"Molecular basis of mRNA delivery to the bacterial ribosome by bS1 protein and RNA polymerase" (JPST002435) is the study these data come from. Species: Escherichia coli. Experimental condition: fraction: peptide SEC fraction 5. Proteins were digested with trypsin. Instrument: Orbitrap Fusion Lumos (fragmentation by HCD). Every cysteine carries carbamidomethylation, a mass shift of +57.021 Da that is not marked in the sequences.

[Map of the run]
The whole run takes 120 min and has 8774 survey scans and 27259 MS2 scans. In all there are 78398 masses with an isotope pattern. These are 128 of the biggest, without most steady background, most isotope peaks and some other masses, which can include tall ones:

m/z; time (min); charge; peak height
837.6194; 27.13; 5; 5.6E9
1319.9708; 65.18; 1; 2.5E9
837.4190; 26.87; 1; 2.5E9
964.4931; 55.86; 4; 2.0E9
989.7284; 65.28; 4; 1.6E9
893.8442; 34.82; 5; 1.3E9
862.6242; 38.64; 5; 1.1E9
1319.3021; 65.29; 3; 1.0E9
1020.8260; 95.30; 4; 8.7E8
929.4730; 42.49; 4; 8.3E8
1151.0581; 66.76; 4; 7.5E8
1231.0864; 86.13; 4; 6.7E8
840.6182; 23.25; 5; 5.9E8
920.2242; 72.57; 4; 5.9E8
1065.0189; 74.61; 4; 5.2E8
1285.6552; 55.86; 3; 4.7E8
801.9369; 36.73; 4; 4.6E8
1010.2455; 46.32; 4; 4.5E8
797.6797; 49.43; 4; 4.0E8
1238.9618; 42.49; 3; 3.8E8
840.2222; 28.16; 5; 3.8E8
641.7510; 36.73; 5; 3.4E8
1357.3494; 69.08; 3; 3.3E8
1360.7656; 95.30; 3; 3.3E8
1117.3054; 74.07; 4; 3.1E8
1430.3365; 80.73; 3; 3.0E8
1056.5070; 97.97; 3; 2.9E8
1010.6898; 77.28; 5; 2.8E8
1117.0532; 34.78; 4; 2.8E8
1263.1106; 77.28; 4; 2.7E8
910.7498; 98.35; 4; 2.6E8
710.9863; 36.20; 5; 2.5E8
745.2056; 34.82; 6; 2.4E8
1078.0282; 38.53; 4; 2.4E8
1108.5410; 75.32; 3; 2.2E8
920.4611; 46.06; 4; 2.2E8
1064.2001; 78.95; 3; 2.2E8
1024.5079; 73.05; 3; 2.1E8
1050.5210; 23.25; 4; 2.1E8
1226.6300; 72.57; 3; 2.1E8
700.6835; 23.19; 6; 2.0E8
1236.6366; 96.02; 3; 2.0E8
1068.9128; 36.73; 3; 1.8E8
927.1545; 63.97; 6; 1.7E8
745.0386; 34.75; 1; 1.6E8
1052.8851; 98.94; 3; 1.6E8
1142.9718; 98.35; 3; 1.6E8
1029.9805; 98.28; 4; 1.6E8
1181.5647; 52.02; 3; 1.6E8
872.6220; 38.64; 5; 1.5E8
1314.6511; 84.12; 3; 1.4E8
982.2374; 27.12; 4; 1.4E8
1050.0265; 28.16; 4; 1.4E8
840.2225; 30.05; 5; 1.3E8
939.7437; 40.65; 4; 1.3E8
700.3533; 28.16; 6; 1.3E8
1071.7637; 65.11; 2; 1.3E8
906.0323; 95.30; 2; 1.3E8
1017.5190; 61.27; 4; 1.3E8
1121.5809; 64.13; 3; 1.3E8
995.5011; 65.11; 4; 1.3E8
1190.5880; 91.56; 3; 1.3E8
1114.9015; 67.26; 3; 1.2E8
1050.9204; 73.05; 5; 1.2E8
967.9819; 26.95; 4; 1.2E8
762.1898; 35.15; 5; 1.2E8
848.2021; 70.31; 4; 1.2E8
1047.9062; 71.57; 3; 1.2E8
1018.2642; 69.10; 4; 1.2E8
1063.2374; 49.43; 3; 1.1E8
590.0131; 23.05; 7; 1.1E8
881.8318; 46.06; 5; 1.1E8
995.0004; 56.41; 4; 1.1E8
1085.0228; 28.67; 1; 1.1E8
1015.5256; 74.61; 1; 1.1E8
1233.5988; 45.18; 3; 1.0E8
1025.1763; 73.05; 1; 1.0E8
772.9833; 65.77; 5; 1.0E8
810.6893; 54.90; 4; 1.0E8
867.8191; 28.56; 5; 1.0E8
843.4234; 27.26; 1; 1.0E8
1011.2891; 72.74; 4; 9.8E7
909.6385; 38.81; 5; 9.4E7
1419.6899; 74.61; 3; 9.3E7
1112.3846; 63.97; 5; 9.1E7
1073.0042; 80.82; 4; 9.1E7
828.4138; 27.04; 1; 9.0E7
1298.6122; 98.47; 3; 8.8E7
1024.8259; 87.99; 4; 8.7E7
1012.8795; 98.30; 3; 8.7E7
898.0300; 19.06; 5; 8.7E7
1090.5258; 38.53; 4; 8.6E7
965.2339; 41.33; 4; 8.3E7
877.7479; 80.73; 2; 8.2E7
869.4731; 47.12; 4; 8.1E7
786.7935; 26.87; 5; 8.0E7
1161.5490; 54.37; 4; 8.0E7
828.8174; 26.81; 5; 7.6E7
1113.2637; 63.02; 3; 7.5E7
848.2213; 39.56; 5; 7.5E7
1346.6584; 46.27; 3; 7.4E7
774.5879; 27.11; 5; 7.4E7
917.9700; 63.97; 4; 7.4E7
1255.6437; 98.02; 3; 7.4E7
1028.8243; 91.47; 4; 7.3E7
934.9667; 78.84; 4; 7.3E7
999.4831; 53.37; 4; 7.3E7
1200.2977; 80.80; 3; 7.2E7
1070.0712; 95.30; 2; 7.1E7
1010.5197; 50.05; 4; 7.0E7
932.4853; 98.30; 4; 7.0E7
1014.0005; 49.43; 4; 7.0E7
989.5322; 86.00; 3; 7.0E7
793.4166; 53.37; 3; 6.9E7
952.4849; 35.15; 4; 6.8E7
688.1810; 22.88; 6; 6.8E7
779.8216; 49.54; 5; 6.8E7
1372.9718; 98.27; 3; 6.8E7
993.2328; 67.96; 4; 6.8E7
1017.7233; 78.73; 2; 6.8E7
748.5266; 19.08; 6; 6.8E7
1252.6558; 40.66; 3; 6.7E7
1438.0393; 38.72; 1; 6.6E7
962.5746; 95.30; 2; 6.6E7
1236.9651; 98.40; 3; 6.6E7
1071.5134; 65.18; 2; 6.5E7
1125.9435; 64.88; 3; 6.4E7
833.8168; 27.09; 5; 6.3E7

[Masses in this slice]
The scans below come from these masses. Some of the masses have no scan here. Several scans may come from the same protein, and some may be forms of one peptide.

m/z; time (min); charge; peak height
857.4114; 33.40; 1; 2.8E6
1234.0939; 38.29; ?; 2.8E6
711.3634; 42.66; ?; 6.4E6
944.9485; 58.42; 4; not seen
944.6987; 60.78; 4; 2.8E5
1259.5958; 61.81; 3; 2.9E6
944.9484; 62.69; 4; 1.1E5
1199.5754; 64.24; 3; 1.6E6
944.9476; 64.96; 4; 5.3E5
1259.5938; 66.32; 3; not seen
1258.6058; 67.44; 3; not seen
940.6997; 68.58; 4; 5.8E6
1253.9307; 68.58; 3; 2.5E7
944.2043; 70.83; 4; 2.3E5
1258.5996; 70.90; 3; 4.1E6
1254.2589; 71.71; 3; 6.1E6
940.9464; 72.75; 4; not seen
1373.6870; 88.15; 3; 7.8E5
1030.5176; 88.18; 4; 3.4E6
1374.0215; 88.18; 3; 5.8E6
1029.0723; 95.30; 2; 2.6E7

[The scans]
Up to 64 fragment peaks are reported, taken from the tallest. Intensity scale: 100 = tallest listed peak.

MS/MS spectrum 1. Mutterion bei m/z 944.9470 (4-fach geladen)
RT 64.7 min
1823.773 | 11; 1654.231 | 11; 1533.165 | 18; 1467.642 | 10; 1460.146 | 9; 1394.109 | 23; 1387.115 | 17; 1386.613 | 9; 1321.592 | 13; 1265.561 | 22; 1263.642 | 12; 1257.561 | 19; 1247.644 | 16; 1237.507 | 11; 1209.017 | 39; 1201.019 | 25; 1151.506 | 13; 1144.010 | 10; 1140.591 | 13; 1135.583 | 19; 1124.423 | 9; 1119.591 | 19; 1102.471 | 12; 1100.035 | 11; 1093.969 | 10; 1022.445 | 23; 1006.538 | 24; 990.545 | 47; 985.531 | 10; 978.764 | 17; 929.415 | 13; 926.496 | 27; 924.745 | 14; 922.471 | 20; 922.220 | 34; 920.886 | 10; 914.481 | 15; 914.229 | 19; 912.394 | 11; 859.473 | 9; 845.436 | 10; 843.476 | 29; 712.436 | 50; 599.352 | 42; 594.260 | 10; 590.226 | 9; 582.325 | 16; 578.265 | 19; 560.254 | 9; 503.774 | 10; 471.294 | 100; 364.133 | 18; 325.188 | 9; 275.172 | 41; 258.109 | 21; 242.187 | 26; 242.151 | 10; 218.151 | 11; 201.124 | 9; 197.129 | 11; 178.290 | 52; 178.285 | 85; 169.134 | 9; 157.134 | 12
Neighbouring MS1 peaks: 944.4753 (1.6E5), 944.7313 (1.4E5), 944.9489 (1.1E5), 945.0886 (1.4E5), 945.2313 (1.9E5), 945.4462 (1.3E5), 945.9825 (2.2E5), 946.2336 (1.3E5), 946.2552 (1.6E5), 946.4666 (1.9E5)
Peak labels:
218.151  y(2)
275.172  y(3)
471.294  y(5)
599.352  y(6)
712.436  y(7)
843.476  y(8)
990.545  y(9)
1119.591  y(10)
1247.644  y(11)
578.265  b(5)
1151.506  b(21)^2+
1209.017  b(22)^2+
1265.561  b(23)^2+
1394.109  b(25)^2+
1467.642  b(26)^2+
1533.165  b(27)^2+
201.124  y(2)-17
582.325  y(6)-17
364.133  b(3)-18
560.254  b(5)-18
169.134  internal PV-28
197.129  internal PV
242.151  internal IQ
258.109  internal QE
325.188  internal QPV
Peptide matches:
1. YSMPVPM[Oxidation]MNIIN[Deamidated]GGEHADNNVDIQEFMIQPVGAK, probability 0.40
2. YSMPVPMMNIINGGEHADNN[Deamidated]VDIQEFM[Oxidation]IQPVGAK, probability 0.15
3. YSMPVPMM[Oxidation]NIINGGEHADNN[Deamidated]VDIQEFMIQPVGAK, probability 0.10
4. YSMPVPM[Oxidation]MNIINGGEHADNN[Deamidated]VDIQEFMIQPVGAK, probability 0.10

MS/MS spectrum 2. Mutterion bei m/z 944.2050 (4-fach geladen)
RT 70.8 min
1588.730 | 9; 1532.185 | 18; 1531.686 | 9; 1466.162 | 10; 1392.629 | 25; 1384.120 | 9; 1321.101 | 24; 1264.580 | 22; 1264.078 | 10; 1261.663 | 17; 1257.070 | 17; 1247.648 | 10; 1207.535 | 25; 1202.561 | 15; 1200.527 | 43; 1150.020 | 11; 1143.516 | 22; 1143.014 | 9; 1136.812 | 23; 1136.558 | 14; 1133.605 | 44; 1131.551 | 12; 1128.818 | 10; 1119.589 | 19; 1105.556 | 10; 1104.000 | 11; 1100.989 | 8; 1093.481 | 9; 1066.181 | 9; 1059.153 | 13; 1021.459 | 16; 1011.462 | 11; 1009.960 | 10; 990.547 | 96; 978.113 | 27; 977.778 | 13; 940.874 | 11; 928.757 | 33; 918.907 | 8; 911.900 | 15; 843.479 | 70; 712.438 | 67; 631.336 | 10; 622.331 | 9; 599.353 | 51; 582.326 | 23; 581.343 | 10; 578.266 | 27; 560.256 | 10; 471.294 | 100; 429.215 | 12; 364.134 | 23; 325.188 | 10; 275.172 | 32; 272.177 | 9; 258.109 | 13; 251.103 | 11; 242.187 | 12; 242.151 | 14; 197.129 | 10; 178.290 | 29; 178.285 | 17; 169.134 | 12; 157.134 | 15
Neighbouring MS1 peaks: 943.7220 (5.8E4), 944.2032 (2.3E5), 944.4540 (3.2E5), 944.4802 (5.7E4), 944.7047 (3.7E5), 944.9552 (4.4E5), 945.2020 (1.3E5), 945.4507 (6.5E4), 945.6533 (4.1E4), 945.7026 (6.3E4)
Peak labels:
275.172  y(3)
471.294  y(5)
599.353  y(6)
712.438  y(7)
843.479  y(8)
990.547  y(9)
1133.605  y(10)
1261.663  y(11)
631.336  y(11)^2+
1066.181  y(29)^3+
1131.551  y(31)^3+
251.103  b(2)
578.266  b(5)
1093.481  b(20)^2+
1143.014  b(21)^2+
1200.527  b(22)^2+
1257.070  b(23)^2+
1321.101  b(24)^2+
1392.629  b(25)^2+
1466.162  b(26)^2+
1531.686  b(27)^2+
582.326  y(6)-17
622.331  y(11)-18^2+
364.134  b(3)-18
560.256  b(5)-18
1384.120  b(25)-17^2+
169.134  internal PV-28
197.129  internal PV
242.151  internal IQ
325.188  internal QPV
1143.516  b(21)^2+ M+1
1532.185  b(27)^2+ M+1
Peptide matches:
1. YSMPVPMMNIINGGEHADNNVDIQE[Methyl]FMIQPVGAK, probability 0.40

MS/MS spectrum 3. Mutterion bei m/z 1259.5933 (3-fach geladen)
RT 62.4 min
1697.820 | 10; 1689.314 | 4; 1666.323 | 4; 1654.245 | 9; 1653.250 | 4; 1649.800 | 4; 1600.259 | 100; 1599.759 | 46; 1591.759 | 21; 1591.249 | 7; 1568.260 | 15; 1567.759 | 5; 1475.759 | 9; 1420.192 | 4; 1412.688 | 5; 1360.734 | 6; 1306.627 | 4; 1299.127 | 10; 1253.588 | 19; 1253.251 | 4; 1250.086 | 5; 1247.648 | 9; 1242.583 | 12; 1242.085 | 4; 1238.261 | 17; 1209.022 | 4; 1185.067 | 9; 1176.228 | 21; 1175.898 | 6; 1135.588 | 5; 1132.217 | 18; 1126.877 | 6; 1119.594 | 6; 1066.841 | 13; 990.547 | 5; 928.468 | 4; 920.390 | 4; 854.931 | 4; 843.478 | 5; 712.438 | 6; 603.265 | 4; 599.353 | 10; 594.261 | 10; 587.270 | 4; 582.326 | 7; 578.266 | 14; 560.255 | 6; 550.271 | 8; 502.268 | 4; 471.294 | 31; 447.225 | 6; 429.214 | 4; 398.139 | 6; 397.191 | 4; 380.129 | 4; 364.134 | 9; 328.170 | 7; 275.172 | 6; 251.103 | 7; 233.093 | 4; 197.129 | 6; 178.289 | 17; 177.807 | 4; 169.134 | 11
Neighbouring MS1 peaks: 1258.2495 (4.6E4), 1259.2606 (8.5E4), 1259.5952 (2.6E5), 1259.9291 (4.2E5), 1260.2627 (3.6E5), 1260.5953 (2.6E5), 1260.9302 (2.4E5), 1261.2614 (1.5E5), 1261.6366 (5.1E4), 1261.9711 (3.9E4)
Peak labels:
275.172  y(3)
471.294  y(5)
599.353  y(6)
712.438  y(7)
843.478  y(8)
990.547  y(9)
1119.594  y(10)
1247.648  y(11)
1360.734  y(12)
1475.759  y(13)
1185.067  y(22)^2+
1242.583  y(23)^2+
1299.127  y(24)^2+
1412.688  y(26)^2+
1600.259  y(29)^2+
1649.800  y(30)^2+
1176.228  y(32)^3+
251.103  b(2)
578.266  b(5)
1209.022  b(22)^2+
582.326  y(6)-17
1568.260  y(29)-64^2+
1591.249  y(29)-18^2+
1689.314  y(31)-18^2+
233.093  b(2)-18
364.134  b(3)-18
560.255  b(5)-18
550.271  a(5)
1238.261  precursor-64^3+
1253.588  precursor-18^3+
169.134  internal PV-28
197.129  internal PV
328.170  internal MPV
603.265  internal PMM[Oxidation]NI
1591.759  y(29)-18^2+ M+1
Peptide matches:
1. YSMPVPMM[Oxidation]NIIN[Deamidated]GGEHADNNVDIQEFMIQPVGAK, probability 0.55
2. YSMPVPM[Oxidation]MNIIN[Deamidated]GGEHADNNVDIQEFMIQPVGAK, probability 0.40

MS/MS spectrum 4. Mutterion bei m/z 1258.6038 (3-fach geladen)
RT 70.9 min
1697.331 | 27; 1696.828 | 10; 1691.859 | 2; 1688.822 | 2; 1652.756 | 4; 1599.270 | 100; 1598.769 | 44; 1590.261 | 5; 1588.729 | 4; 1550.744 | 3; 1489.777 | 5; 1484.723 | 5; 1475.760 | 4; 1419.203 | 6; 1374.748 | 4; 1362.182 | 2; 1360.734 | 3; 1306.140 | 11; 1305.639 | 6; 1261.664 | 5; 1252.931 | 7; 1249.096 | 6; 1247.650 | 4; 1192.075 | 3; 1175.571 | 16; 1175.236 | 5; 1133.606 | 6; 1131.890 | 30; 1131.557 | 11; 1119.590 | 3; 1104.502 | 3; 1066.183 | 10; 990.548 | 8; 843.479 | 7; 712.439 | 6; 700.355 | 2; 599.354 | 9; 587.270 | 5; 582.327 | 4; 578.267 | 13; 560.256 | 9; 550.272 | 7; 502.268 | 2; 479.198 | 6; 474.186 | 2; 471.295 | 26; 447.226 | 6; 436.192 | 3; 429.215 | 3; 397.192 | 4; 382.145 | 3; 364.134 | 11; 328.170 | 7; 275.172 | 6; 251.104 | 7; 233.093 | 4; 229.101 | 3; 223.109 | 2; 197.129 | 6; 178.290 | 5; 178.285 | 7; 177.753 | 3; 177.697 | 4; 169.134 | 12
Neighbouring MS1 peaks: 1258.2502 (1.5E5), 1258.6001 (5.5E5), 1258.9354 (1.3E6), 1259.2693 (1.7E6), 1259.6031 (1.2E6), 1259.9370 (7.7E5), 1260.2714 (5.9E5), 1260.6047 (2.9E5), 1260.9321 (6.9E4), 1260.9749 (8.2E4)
Peak labels:
275.172  y(3)
471.295  y(5)
599.354  y(6)
712.439  y(7)
843.479  y(8)
990.548  y(9)
1133.606  y(10)
1261.664  y(11)
1374.748  y(12)
1489.777  y(13)
1192.075  y(22)^2+
1249.096  y(23)^2+
1305.639  y(24)^2+
1362.182  y(25)^2+
1419.203  y(26)^2+
1484.723  y(27)^2+
1598.769  y(29)^2+
1696.828  y(31)^2+
1131.557  y(31)^3+
1175.236  y(32)^3+
251.104  b(2)
382.145  b(3)
479.198  b(4)
578.267  b(5)
582.327  y(6)-17
1590.261  y(29)-17^2+
233.093  b(2)-18
364.134  b(3)-18
560.256  b(5)-18
223.109  a(2)
550.272  a(5)
1252.931  precursor-17^3+
169.134  internal PV-28
197.129  internal PV
229.101  internal MP
328.170  internal MPV
474.186  internal PMMN
587.270  internal PMMNI
700.355  internal PMMNII
1131.890  y(31)^3+ M+1
1175.571  y(32)^3+ M+1
1306.140  y(24)^2+ M+1
1599.270  y(29)^2+ M+1
1697.331  y(31)^2+ M+1
Peptide matches:
1. YSMPVPMMNIINGGEHADNNVDIQE[Methyl]FMIQPVGAK, probability 0.45
2. YSMPVPMMNIINGGE[Methyl]HADNNVDIQEFMIQPVGAK, probability 0.20
3. YSMPVPMMNIINGGEHADNNVD[Methyl]IQEFMIQPVGAK, probability 0.10
4. YSMPVPMMNIINGGEHAD[Methyl]NNVDIQEFMIQPVGAK, probability 0.10

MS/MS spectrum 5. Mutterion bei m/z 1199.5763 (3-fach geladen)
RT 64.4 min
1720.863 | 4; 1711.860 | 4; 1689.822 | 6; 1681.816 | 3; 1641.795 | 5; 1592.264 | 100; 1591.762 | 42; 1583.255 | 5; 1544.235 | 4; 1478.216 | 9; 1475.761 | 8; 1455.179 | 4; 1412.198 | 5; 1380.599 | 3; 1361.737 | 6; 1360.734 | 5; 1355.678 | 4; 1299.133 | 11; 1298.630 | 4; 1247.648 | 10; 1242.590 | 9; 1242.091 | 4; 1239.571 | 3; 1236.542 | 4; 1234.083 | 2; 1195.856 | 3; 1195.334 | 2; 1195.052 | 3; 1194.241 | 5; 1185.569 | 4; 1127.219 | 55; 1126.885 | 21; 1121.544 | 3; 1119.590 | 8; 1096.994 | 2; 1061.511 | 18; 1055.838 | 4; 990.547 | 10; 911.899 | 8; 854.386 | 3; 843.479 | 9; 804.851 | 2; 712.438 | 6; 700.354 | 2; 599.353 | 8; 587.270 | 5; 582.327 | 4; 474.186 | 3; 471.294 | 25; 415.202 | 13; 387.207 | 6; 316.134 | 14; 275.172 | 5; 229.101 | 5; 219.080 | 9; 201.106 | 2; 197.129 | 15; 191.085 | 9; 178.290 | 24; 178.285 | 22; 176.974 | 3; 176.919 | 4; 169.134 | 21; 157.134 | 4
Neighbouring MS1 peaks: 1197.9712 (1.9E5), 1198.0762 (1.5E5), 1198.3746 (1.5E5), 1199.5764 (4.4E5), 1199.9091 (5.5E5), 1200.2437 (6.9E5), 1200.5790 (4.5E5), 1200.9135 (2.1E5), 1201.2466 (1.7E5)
Peak labels:
275.172  y(3)
471.294  y(5)
599.353  y(6)
712.438  y(7)
843.479  y(8)
990.547  y(9)
1119.590  y(10)
1247.648  y(11)
1360.734  y(12)
1475.761  y(13)
1242.091  y(23)^2+
1298.630  y(24)^2+
1412.198  y(26)^2+
1591.762  y(29)^2+
1689.822  y(31)^2+
1126.885  y(31)^3+
219.080  b(2)
316.134  b(3)
415.202  b(4)
1239.571  b(23)^2+
582.327  y(6)-17
1583.255  y(29)-17^2+
191.085  a(2)
387.207  a(4)
474.186  internal PMMN
587.270  internal PMMNI
700.354  internal PMMNII
1127.219  y(31)^3+ M+1
1242.590  y(23)^2+ M+1
1361.737  y(12) M+1
1592.264  y(29)^2+ M+1
Peptide matches:
1. SMPVPMMNIINGGEHADNNVDIQEFMIQPVGAK, probability 0.99

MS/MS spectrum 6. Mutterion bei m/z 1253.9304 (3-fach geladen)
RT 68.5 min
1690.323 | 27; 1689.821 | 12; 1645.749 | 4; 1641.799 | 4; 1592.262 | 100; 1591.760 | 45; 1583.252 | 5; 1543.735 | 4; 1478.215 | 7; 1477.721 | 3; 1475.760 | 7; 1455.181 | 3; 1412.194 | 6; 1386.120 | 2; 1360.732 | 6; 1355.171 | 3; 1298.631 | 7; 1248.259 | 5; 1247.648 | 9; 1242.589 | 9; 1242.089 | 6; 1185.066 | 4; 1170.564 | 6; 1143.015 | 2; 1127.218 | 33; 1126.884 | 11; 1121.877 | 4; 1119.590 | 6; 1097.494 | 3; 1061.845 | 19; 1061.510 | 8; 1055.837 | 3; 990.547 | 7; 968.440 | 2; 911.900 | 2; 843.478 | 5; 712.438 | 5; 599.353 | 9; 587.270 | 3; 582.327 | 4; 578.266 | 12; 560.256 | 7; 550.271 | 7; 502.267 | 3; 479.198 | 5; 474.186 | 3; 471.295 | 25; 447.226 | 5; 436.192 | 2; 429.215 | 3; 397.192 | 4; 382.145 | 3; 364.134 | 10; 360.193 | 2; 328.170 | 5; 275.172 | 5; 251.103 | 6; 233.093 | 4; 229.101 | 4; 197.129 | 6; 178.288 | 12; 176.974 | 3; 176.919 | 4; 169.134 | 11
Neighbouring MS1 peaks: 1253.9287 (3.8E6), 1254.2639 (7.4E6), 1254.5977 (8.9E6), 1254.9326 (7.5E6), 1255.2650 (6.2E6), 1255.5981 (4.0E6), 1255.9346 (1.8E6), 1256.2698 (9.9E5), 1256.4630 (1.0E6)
Compared with scan 5, this peptide measures about 163.06 Da heavier. Shared peaks include that scan's y(12), y(13), y(23)^2+, y(24)^2+, y(26)^2+, y(29)^2+, y(31)^2+ and y(31)^3+. Shifted by that mass: that scan's b(2) to 382.145 (b(3) here), b(3) to 479.198 (b(4) here), b(4) to 578.266 (b(5) here).
Peak labels:
275.172  y(3)
471.295  y(5)
599.353  y(6)
712.438  y(7)
843.478  y(8)
990.547  y(9)
1119.590  y(10)
1247.648  y(11)
1360.732  y(12)
1475.760  y(13)
1185.066  y(22)^2+
1242.089  y(23)^2+
1298.631  y(24)^2+
1355.171  y(25)^2+
1412.194  y(26)^2+
1477.721  y(27)^2+
1591.760  y(29)^2+
1689.821  y(31)^2+
1126.884  y(31)^3+
1170.564  y(32)^3+
251.103  b(2)
382.145  b(3)
479.198  b(4)
578.266  b(5)
1143.015  b(21)^2+
582.327  y(6)-17
1583.252  y(29)-17^2+
233.093  b(2)-18
364.134  b(3)-18
560.256  b(5)-18
550.271  a(5)
1248.259  precursor-17^3+
169.134  internal PV-28
197.129  internal PV
229.101  internal MP
328.170  internal MPV
474.186  internal PMMN
587.270  internal PMMNI
1127.218  y(31)^3+ M+1
1242.589  y(23)^2+ M+1
1478.215  y(27)^2+ M+1
1592.262  y(29)^2+ M+1
1690.323  y(31)^2+ M+1
Peptide matches:
1. YSMPVPMMNIINGGEHADNNVDIQEFMIQPVGAK, probability 0.99

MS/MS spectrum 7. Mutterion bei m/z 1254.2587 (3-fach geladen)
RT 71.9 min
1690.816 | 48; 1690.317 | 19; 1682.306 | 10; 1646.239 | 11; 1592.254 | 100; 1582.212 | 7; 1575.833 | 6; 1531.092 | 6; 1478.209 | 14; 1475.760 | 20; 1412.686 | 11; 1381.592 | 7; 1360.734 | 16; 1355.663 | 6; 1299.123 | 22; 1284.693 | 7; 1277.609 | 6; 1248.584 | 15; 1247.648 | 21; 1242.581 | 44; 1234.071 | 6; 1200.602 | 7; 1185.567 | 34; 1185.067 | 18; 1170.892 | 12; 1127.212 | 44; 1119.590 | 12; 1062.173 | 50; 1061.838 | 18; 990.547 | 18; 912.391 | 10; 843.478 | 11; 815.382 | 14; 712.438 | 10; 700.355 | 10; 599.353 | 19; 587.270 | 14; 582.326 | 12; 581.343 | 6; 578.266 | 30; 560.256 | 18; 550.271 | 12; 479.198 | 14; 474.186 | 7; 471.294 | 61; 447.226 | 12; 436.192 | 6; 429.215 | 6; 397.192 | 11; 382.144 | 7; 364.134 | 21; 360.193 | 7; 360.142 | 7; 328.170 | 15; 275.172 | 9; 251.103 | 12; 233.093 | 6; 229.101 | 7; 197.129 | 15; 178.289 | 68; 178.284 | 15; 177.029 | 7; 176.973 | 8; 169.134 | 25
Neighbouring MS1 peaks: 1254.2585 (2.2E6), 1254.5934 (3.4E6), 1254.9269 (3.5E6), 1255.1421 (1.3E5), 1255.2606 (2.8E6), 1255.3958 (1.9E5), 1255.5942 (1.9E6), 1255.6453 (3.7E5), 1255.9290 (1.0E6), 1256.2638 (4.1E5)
Compared with scan 6, this peptide measures about 0.98 Da heavier. The peaks in common include that scan's y(7), y(8), y(9), y(10), y(11), y(12), y(13) and y(22)^2+. Moved by the same mass, divided by the ion's charge: scan 6's y(23)^2+ to 1242.581, y(24)^2+ to 1299.123, y(25)^2+ to 1355.663, y(26)^2+ to 1412.686, y(27)^2+ to 1478.209.
Peak labels:
275.172  y(3)
471.294  y(5)
599.353  y(6)
712.438  y(7)
843.478  y(8)
990.547  y(9)
1119.590  y(10)
1247.648  y(11)
1360.734  y(12)
1475.760  y(13)
1185.067  y(22)^2+
1242.581  y(23)^2+
1299.123  y(24)^2+
1355.663  y(25)^2+
1412.686  y(26)^2+
1478.209  y(27)^2+
1592.254  y(29)^2+
1690.317  y(31)^2+
1127.212  y(31)^3+
1170.892  y(32)^3+
251.103  b(2)
382.144  b(3)
479.198  b(4)
578.266  b(5)
1277.609  b(11)
582.326  y(6)-17
1234.071  y(23)-17^2+
233.093  b(2)-18
364.134  b(3)-18
560.256  b(5)-18
550.271  a(5)
1248.584  precursor-17^3+
169.134  internal PV-28
197.129  internal PV
229.101  internal MP
328.170  internal MPV
360.142  internal PMM
474.186  internal PMMN
587.270  internal PMMNI
700.355  internal PMMNII
1185.567  y(22)^2+ M+1
1690.816  y(31)^2+ M+1
Peptide matches:
1. YSMPVPMMNIIN[Deamidated]GGEHADNNVDIQEFMIQPVGAK, probability 0.80
2. YSMPVPMMNIINGGEHADN[Deamidated]NVDIQEFMIQPVGAK, probability 0.05
3. YSMPVPMMNIINGGEHADNN[Deamidated]VDIQEFMIQPVGAK, probability 0.05

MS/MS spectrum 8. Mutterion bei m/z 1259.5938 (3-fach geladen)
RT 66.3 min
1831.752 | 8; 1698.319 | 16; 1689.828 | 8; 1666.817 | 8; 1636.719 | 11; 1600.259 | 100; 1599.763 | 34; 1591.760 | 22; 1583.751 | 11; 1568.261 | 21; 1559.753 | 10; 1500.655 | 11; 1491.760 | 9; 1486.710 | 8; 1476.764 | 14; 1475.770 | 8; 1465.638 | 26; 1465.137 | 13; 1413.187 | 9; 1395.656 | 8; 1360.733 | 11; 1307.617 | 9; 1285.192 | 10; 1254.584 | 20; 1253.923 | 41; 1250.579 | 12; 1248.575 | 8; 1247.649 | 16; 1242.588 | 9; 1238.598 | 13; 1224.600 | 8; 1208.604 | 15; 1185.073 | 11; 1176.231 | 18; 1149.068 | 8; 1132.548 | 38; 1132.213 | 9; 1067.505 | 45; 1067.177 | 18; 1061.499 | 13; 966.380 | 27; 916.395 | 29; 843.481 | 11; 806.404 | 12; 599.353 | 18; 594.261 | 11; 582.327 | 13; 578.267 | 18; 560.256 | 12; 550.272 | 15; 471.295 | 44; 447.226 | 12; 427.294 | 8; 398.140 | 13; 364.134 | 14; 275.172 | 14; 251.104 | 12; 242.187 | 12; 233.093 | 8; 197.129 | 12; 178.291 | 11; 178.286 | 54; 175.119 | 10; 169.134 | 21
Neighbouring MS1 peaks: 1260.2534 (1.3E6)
Relative to scan 6, the neutral mass is about 16.99 Da heavier. Recurring here: that scan's y(3), y(5), y(6), y(8), y(11), y(12), y(13) and y(22)^2+. Shifted by that mass, divided by the ion's charge: scan 6's y(29)^2+ to 1600.259, y(31)^2+ to 1698.319, y(31)^3+ to 1132.548, y(32)^3+ to 1176.231.
Peak labels:
275.172  y(3)
471.295  y(5)
599.353  y(6)
843.481  y(8)
1247.649  y(11)
1360.733  y(12)
1475.770  y(13)
1185.073  y(22)^2+
1242.588  y(23)^2+
1600.259  y(29)^2+
1698.319  y(31)^2+
1132.548  y(31)^3+
1176.231  y(32)^3+
251.104  b(2)
578.267  b(5)
582.327  y(6)-17
1568.261  y(29)-64^2+
233.093  b(2)-18
364.134  b(3)-18
560.256  b(5)-18
550.272  a(5)
1253.923  precursor-17^3+
1476.764  y(13) M+1
Peptide matches:
1. YSMPVPM[Oxidation]MNIIN[Deamidated]GGEHADNNVDIQEFMIQPVGAK, probability 0.80

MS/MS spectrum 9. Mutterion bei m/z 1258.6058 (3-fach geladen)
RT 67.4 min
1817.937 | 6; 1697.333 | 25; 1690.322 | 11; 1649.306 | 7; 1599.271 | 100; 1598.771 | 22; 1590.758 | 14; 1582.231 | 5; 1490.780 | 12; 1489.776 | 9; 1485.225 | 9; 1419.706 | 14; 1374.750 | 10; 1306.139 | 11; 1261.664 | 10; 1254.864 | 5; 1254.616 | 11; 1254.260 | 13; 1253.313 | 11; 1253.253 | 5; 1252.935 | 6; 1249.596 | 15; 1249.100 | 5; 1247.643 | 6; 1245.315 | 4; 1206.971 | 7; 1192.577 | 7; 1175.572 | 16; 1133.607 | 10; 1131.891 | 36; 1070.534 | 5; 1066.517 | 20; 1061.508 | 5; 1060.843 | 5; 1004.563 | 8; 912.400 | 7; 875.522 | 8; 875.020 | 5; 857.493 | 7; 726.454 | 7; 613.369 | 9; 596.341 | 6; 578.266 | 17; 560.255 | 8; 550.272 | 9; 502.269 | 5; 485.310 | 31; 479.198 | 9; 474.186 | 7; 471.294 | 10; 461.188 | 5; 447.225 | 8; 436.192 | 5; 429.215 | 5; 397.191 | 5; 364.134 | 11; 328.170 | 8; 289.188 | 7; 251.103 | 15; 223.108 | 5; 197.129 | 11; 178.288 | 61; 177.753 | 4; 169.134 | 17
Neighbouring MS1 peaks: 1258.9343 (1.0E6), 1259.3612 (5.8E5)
Peak labels: no assignments
Peptide matches: none found

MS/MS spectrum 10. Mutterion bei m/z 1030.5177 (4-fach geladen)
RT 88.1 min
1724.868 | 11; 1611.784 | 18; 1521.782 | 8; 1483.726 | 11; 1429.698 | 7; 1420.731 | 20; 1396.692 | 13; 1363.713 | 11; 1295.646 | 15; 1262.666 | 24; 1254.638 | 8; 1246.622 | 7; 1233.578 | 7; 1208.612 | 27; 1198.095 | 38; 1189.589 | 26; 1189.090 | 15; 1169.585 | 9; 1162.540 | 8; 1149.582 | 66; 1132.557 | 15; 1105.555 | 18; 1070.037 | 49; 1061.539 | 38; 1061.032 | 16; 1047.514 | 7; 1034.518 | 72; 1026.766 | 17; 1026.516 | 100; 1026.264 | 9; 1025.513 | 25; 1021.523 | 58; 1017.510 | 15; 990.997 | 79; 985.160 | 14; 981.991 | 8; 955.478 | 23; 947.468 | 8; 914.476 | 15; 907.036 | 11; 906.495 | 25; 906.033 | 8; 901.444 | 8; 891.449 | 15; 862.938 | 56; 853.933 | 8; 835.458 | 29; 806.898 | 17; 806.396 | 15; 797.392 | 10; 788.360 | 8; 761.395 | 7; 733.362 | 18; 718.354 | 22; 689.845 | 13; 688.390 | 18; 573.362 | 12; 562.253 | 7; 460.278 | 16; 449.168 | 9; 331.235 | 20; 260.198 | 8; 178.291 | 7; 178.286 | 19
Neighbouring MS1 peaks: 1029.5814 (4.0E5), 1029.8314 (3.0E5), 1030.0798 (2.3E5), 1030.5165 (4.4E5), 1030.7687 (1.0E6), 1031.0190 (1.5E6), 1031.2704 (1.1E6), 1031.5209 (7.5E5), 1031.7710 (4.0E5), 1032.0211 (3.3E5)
Peak labels:
260.198  y(2)
331.235  y(3)
460.278  y(4)
573.362  y(5)
688.390  y(6)
835.458  y(7)
906.495  y(8)
1021.523  y(9)
1149.582  y(10)
1262.666  y(11)
1363.713  y(12)
1420.731  y(13)
1521.782  y(14)
761.395  y(14)^2+
1034.518  y(20)^2+
1070.037  y(21)^2+
1105.555  y(22)^2+
1169.585  y(23)^2+
1198.095  y(24)^2+
1254.638  y(25)^2+
449.168  b(4)
562.253  b(5)
718.354  b(6)
914.476  b(8)
1061.539  b(9)
1208.612  b(10)
1295.646  b(11)
1396.692  b(12)
1483.726  b(13)
1611.784  b(14)
806.396  b(14)^2+
1724.868  b(15)
862.938  b(15)^2+
891.449  b(16)^2+
955.478  b(17)^2+
990.997  b(18)^2+
1026.516  b(19)^2+
1132.557  y(10)-17
1025.513  y(20)-18^2+
1061.032  y(21)-18^2+
1189.090  y(24)-18^2+
1189.589  y(24)-17^2+
797.392  b(7)-18
689.845  b(12)-18^2+
733.362  b(13)-18^2+
853.933  b(15)-18^2+
981.991  b(18)-18^2+
1017.510  b(19)-18^2+
1026.264  precursor-17^4+
806.898  b(14)^2+ M+1
Peptide matches:
1. DFDAIRPVFFSTSQLGQAAPSFGGTTGTLQDAFDLEALK, probability 0.99

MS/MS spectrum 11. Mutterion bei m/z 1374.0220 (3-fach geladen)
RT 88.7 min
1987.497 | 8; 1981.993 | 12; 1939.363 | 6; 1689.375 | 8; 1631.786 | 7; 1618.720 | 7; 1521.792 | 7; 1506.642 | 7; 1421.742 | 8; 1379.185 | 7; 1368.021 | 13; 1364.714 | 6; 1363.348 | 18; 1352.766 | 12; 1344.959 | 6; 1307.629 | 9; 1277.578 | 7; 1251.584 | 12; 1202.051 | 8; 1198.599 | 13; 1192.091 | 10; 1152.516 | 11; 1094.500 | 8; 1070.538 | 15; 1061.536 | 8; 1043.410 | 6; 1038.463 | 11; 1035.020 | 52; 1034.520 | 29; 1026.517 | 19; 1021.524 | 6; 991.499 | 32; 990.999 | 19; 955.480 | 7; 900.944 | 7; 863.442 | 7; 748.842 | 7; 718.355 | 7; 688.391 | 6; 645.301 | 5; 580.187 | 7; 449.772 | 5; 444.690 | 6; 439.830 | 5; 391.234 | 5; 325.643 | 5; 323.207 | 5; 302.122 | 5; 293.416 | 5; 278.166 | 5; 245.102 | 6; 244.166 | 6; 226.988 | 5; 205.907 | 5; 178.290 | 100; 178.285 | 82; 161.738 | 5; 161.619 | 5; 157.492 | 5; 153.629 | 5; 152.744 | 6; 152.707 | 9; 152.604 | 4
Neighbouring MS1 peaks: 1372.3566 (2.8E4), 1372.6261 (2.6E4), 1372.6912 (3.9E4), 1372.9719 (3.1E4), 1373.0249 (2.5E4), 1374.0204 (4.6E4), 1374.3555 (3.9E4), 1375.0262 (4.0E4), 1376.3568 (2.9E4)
Peak labels:
688.391  y(6)
1021.524  y(9)
1521.792  y(14)
1034.520  y(20)^2+
718.355  b(6)
1061.536  b(9)
955.480  b(17)^2+
990.999  b(18)^2+
1026.517  b(19)^2+
1192.091  b(22)^2+
1368.021  precursor-17^3+
991.499  b(18)^2+ M+1
1035.020  y(20)^2+ M+1
Peptide matches:
1. DFDAIRPVFFSTSQLGQAAPSFGGTTGTLQDAFDLEALK via the M+1 peak, probability 0.50
2. DFDAIRPVFFSTSQLGQAAPSFGGTTGTLQ[Deamidated]DAFDLEALK, probability 0.05

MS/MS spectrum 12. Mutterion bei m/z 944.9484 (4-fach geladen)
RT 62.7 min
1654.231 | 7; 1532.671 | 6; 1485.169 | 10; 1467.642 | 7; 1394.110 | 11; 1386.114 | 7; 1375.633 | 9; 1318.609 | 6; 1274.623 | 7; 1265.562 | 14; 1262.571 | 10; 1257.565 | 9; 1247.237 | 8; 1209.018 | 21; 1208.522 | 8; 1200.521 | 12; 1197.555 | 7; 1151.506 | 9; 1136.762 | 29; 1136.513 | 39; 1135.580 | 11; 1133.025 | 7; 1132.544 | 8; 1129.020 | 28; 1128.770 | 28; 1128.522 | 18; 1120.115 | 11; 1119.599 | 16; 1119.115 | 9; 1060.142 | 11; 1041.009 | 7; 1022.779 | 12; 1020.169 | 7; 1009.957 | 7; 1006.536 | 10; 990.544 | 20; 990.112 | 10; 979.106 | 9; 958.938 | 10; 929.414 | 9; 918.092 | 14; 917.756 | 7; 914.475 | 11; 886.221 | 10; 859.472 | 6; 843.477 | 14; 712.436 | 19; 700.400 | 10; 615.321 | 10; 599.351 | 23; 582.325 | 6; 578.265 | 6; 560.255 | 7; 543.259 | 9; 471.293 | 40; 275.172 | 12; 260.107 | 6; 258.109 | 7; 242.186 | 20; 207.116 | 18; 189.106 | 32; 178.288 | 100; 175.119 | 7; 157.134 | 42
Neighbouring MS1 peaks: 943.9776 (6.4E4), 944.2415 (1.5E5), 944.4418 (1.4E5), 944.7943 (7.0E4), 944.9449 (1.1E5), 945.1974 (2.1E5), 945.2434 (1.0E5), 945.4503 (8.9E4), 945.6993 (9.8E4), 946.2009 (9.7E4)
Peak labels:
275.172  y(3)
471.293  y(5)
599.351  y(6)
712.436  y(7)
843.477  y(8)
990.544  y(9)
1119.599  y(10)
1132.544  y(31)^3+
578.265  b(5)
1151.506  b(21)^2+
1209.018  b(22)^2+
1265.562  b(23)^2+
1394.110  b(25)^2+
1467.642  b(26)^2+
582.325  y(6)-17
615.321  y(11)-18^2+
560.255  b(5)-18
Peptide matches:
1. YSMPVPM[Oxidation]MNIIN[Deamidated]GGEHADNNVDIQEFMIQPVGAK, probability 0.40
2. YSMPVPMM[Oxidation]NIINGGEHADN[Deamidated]NVDIQEFMIQPVGAK, probability 0.10
3. YSMPVPM[Oxidation]MNIINGGEHADN[Deamidated]NVDIQEFMIQPVGAK, probability 0.10
4. YSMPVPM[Oxidation]MNIINGGEHADNN[Deamidated]VDIQEFMIQPVGAK, probability 0.10

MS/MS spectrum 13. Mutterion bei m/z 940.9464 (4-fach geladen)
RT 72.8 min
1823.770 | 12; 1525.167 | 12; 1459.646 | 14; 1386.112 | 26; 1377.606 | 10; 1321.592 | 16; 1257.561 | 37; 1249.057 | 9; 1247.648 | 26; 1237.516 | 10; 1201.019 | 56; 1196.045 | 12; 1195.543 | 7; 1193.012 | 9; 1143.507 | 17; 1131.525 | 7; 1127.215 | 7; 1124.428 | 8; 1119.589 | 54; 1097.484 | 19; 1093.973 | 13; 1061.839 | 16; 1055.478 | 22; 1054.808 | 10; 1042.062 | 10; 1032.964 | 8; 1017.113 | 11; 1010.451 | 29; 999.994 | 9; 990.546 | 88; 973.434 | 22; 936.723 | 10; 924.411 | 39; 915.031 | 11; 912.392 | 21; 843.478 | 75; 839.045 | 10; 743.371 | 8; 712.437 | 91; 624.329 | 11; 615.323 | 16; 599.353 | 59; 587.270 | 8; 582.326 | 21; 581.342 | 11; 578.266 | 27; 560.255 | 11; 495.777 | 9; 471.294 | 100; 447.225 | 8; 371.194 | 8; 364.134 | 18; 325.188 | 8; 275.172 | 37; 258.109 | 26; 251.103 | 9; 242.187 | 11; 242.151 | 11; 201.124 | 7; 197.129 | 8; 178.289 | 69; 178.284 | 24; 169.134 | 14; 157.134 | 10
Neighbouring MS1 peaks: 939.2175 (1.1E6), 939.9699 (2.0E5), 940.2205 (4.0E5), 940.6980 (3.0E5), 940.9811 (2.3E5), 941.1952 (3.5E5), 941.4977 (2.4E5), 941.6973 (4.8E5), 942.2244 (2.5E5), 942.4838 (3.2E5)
Relative to scan 6, the neutral mass is about 0.99 Da heavier. Shared peaks include that scan's y(3), y(5), y(6), y(7), y(8), y(9), y(10) and y(11). Shifted by that mass, divided by the ion's charge: scan 6's b(21)^2+ to 1143.507, y(31)^3+ to 1127.215.
Peak labels:
275.172  y(3)
471.294  y(5)
599.353  y(6)
712.437  y(7)
843.478  y(8)
990.546  y(9)
495.777  y(9)^2+
1119.589  y(10)
1247.648  y(11)
624.329  y(11)^2+
1061.839  y(29)^3+
1127.215  y(31)^3+
251.103  b(2)
578.266  b(5)
1093.973  b(20)^2+
1143.507  b(21)^2+
1201.019  b(22)^2+
1257.561  b(23)^2+
1321.592  b(24)^2+
1386.112  b(25)^2+
1459.646  b(26)^2+
1525.167  b(27)^2+
201.124  y(2)-17
582.326  y(6)-17
615.323  y(11)-18^2+
364.134  b(3)-18
560.255  b(5)-18
1249.057  b(23)-17^2+
1377.606  b(25)-17^2+
169.134  internal PV-28
197.129  internal PV
242.151  internal IQ
258.109  internal QE
325.188  internal QPV
371.194  internal IQE
587.270  internal PMMNI
Peptide matches:
1. YSMPVPMMNIIN[Deamidated]GGEHADNNVDIQEFMIQPVGAK, probability 0.60
2. YSMPVPMMN[Deamidated]IINGGEHADNNVDIQEFMIQPVGAK, probability 0.10
3. YSMPVPMMNIINGGEHADN[Deamidated]NVDIQEFMIQPVGAK, probability 0.10
4. YSMPVPMMNIINGGEHADNN[Deamidated]VDIQEFMIQPVGAK, probability 0.05

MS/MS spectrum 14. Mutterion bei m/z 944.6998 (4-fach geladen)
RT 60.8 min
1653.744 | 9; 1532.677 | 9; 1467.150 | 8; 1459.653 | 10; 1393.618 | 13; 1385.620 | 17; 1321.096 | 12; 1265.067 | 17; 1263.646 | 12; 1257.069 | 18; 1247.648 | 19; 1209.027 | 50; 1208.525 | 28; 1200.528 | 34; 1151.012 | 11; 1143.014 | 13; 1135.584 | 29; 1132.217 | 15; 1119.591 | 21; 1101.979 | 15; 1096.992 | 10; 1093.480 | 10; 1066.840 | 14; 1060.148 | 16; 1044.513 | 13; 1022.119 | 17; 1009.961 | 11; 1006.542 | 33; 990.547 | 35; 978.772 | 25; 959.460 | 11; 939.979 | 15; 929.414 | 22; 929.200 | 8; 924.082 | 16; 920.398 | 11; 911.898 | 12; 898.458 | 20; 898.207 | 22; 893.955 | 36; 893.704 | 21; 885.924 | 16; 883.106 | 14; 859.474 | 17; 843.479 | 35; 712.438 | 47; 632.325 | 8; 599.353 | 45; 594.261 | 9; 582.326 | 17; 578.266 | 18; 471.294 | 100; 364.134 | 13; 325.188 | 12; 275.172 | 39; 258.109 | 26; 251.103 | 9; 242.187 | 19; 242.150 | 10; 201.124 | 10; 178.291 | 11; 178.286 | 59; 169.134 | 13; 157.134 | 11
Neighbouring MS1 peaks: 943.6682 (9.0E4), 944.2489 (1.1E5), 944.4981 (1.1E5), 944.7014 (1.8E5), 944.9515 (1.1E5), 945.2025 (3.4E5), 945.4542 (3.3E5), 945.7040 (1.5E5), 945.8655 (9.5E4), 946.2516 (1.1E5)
Relative to scan 6, the neutral mass is about 16.00 Da heavier. Recurring here: scan 6's b(2), b(5), b(21)^2+, y(3), y(5), y(6) and y(7). Shifted by that mass, divided by the ion's charge: scan 6's y(8) to 859.474, y(9) to 1006.542, y(10) to 1135.584, y(11) to 1263.646, y(31)^3+ to 1132.217.
Peak labels:
275.172  y(3)
471.294  y(5)
599.353  y(6)
712.438  y(7)
859.474  y(8)
1006.542  y(9)
1135.584  y(10)
1263.646  y(11)
632.325  y(11)^2+
1066.840  y(29)^3+
1132.217  y(31)^3+
251.103  b(2)
578.266  b(5)
1093.480  b(20)^2+
1143.014  b(21)^2+
1200.528  b(22)^2+
1257.069  b(23)^2+
1321.096  b(24)^2+
1385.620  b(25)^2+
1532.677  b(27)^2+
201.124  y(2)-17
582.326  y(6)-17
364.134  b(3)-18
242.150  internal IQ
258.109  internal QE
325.188  internal QPV
Peptide matches:
1. YSMPVPMMNIINGGEHADNNVDIQEFM[Oxidation]IQPVGAK, probability 0.65
2. YSMPVPMM[Oxidation]NIINGGEHADNNVDIQEFMIQPVGAK, probability 0.10
3. YSMPVPM[Oxidation]MNIINGGEHADNNVDIQEFMIQPVGAK, probability 0.10

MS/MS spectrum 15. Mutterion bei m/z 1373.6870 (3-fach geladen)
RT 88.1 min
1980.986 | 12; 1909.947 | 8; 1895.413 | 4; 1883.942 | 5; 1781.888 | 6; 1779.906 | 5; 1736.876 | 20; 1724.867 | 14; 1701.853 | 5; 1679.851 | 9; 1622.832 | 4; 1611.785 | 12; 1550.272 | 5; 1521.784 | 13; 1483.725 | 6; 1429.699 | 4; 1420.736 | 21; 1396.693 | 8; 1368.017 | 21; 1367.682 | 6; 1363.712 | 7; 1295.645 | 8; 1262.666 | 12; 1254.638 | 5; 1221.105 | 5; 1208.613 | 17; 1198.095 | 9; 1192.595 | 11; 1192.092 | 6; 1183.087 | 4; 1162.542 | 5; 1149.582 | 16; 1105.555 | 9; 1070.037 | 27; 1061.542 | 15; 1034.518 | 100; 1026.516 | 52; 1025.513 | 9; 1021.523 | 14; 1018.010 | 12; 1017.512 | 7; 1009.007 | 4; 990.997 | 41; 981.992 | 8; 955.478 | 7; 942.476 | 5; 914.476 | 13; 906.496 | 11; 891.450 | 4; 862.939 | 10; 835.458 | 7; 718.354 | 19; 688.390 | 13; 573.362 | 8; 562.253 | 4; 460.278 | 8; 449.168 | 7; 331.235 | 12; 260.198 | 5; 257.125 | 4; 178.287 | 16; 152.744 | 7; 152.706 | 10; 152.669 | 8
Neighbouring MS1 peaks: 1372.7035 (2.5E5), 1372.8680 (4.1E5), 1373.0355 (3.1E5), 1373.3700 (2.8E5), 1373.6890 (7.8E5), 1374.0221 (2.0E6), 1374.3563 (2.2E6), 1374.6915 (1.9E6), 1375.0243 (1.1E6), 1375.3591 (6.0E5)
Same neutral mass as scan 10, at another charge and at about the same time. Shared peaks include that scan's y(12), y(13), y(14), y(20)^2+, y(21)^2+, y(22)^2+, y(24)^2+ and y(25)^2+.
Peak labels:
260.198  y(2)
331.235  y(3)
460.278  y(4)
573.362  y(5)
688.390  y(6)
835.458  y(7)
906.496  y(8)
1021.523  y(9)
1149.582  y(10)
1262.666  y(11)
1363.712  y(12)
1420.736  y(13)
1521.784  y(14)
1622.832  y(15)
1679.851  y(16)
1736.876  y(17)
1883.942  y(18)
942.476  y(18)^2+
1034.518  y(20)^2+
1070.037  y(21)^2+
1105.555  y(22)^2+
1198.095  y(24)^2+
1254.638  y(25)^2+
449.168  b(4)
562.253  b(5)
718.354  b(6)
914.476  b(8)
1061.542  b(9)
1208.613  b(10)
1295.645  b(11)
1396.693  b(12)
1483.725  b(13)
1611.785  b(14)
1724.867  b(15)
862.939  b(15)^2+
1781.888  b(16)
891.450  b(16)^2+
1909.947  b(17)
955.478  b(17)^2+
1980.986  b(18)
990.997  b(18)^2+
1026.516  b(19)^2+
1192.092  b(22)^2+
1025.513  y(20)-18^2+
981.992  b(18)-18^2+
1017.512  b(19)-18^2+
1018.010  b(19)-17^2+
1183.087  b(22)-18^2+
1367.682  precursor-18^3+
1368.017  precursor-17^3+
257.125  internal GQA
1192.595  b(22)^2+ M+1
Peptide matches:
1. DFDAIRPVFFSTSQLGQAAPSFGGTTGTLQDAFDLEALK, probability 0.99

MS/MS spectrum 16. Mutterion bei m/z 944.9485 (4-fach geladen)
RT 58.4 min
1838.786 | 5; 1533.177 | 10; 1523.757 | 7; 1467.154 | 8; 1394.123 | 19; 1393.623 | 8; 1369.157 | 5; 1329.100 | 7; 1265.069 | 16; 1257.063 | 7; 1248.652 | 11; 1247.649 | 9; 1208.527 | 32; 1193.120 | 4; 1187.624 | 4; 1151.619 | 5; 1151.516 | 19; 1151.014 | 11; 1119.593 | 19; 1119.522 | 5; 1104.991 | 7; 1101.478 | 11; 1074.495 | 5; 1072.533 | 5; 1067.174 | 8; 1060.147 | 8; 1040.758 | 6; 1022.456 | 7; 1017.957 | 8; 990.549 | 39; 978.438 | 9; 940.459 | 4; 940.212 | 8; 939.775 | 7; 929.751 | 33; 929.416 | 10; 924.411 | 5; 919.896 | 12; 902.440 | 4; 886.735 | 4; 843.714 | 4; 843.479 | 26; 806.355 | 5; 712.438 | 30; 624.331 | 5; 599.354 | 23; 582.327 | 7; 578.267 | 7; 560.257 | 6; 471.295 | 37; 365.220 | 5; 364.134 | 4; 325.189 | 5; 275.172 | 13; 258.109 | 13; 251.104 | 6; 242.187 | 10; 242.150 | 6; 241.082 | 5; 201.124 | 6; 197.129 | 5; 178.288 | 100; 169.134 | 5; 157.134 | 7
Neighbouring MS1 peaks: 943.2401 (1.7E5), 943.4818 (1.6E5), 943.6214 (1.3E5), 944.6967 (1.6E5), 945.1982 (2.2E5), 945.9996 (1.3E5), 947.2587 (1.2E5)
Peak labels:
275.172  y(3)
471.295  y(5)
599.354  y(6)
712.438  y(7)
843.479  y(8)
990.549  y(9)
1119.593  y(10)
1247.649  y(11)
624.331  y(11)^2+
251.104  b(2)
578.267  b(5)
806.355  b(7)
1101.478  b(20)^2+
1151.014  b(21)^2+
1208.527  b(22)^2+
1265.069  b(23)^2+
1329.100  b(24)^2+
1393.623  b(25)^2+
1467.154  b(26)^2+
201.124  y(2)-17
582.327  y(6)-17
364.134  b(3)-18
560.257  b(5)-18
978.438  b(18)-18^2+
169.134  internal PV-28
197.129  internal PV
242.150  internal IQ
258.109  internal QE
325.189  internal QPV
1151.516  b(21)^2+ M+1
1248.652  y(11) M+1
1394.123  b(25)^2+ M+1
Peptide matches:
1. YSMPVPMM[Oxidation]NIINGGEHADNNVDIQEFMIQPVGAK via the M+1 peak, probability 0.60
2. YSMPVPM[Oxidation]MNIINGGEHADNNVDIQEFMIQPVGAK via the M+1 peak, probability 0.25

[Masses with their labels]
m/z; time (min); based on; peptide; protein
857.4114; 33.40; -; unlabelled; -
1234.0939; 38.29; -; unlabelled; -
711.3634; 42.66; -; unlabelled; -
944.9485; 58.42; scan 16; YSMPVPMM[Oxidation]NIINGGEHADNNVDIQEFMIQPVGAK via the M+1 peak (site uncertain); eno
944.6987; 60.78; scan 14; YSMPVPMMNIINGGEHADNNVDIQEFM[Oxidation]IQPVGAK (site uncertain); eno
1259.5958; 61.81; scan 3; YSMPVPMM[Oxidation]NIIN[Deamidated]GGEHADNNVDIQEFMIQPVGAK (site uncertain); eno
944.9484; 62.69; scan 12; YSMPVPM[Oxidation]MNIIN[Deamidated]GGEHADNNVDIQEFMIQPVGAK (only a guess); eno, if the peptide is right
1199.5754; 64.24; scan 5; SMPVPMMNIINGGEHADNNVDIQEFMIQPVGAK; eno
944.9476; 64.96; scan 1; YSMPVPM[Oxidation]MNIIN[Deamidated]GGEHADNNVDIQEFMIQPVGAK (only a guess); eno, if the peptide is right
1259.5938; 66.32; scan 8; YSMPVPM[Oxidation]MNIIN[Deamidated]GGEHADNNVDIQEFMIQPVGAK (uncertain); eno, if the peptide is right
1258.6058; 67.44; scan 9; unlabelled; -
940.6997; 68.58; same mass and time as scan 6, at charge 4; YSMPVPMMNIINGGEHADNNVDIQEFMIQPVGAK; eno
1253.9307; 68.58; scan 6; YSMPVPMMNIINGGEHADNNVDIQEFMIQPVGAK; eno
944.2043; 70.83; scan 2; YSMPVPMMNIINGGEHADNNVDIQE[Methyl]FMIQPVGAK (only a guess); eno, if the peptide is right
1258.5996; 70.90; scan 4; YSMPVPMMNIINGGEHADNNVDIQE[Methyl]FMIQPVGAK (site uncertain); eno
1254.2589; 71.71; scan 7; YSMPVPMMNIIN[Deamidated]GGEHADNNVDIQEFMIQPVGAK (site uncertain); eno
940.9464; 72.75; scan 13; YSMPVPMMNIIN[Deamidated]GGEHADNNVDIQEFMIQPVGAK (site uncertain); eno
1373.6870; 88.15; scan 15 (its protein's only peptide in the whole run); DFDAIRPVFFSTSQLGQAAPSFGGTTGTLQDAFDLEALK; asd (rests on one peptide)
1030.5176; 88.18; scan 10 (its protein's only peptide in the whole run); DFDAIRPVFFSTSQLGQAAPSFGGTTGTLQDAFDLEALK; asd (rests on one peptide)
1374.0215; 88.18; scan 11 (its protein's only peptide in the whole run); DFDAIRPVFFSTSQLGQAAPSFGGTTGTLQDAFDLEALK via the M+1 peak (uncertain); asd, if the peptide is right (rests on one peptide)
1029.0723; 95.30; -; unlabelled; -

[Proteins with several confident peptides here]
- Scans 3, 4, 5, 6, 7, 13, 14 and 16: 2 peptides of Enolase (eno, P0A6Q1). These scans cover residues 144-177 of its 432 residues. Scans 1, 2, 8 and 12 may belong here too.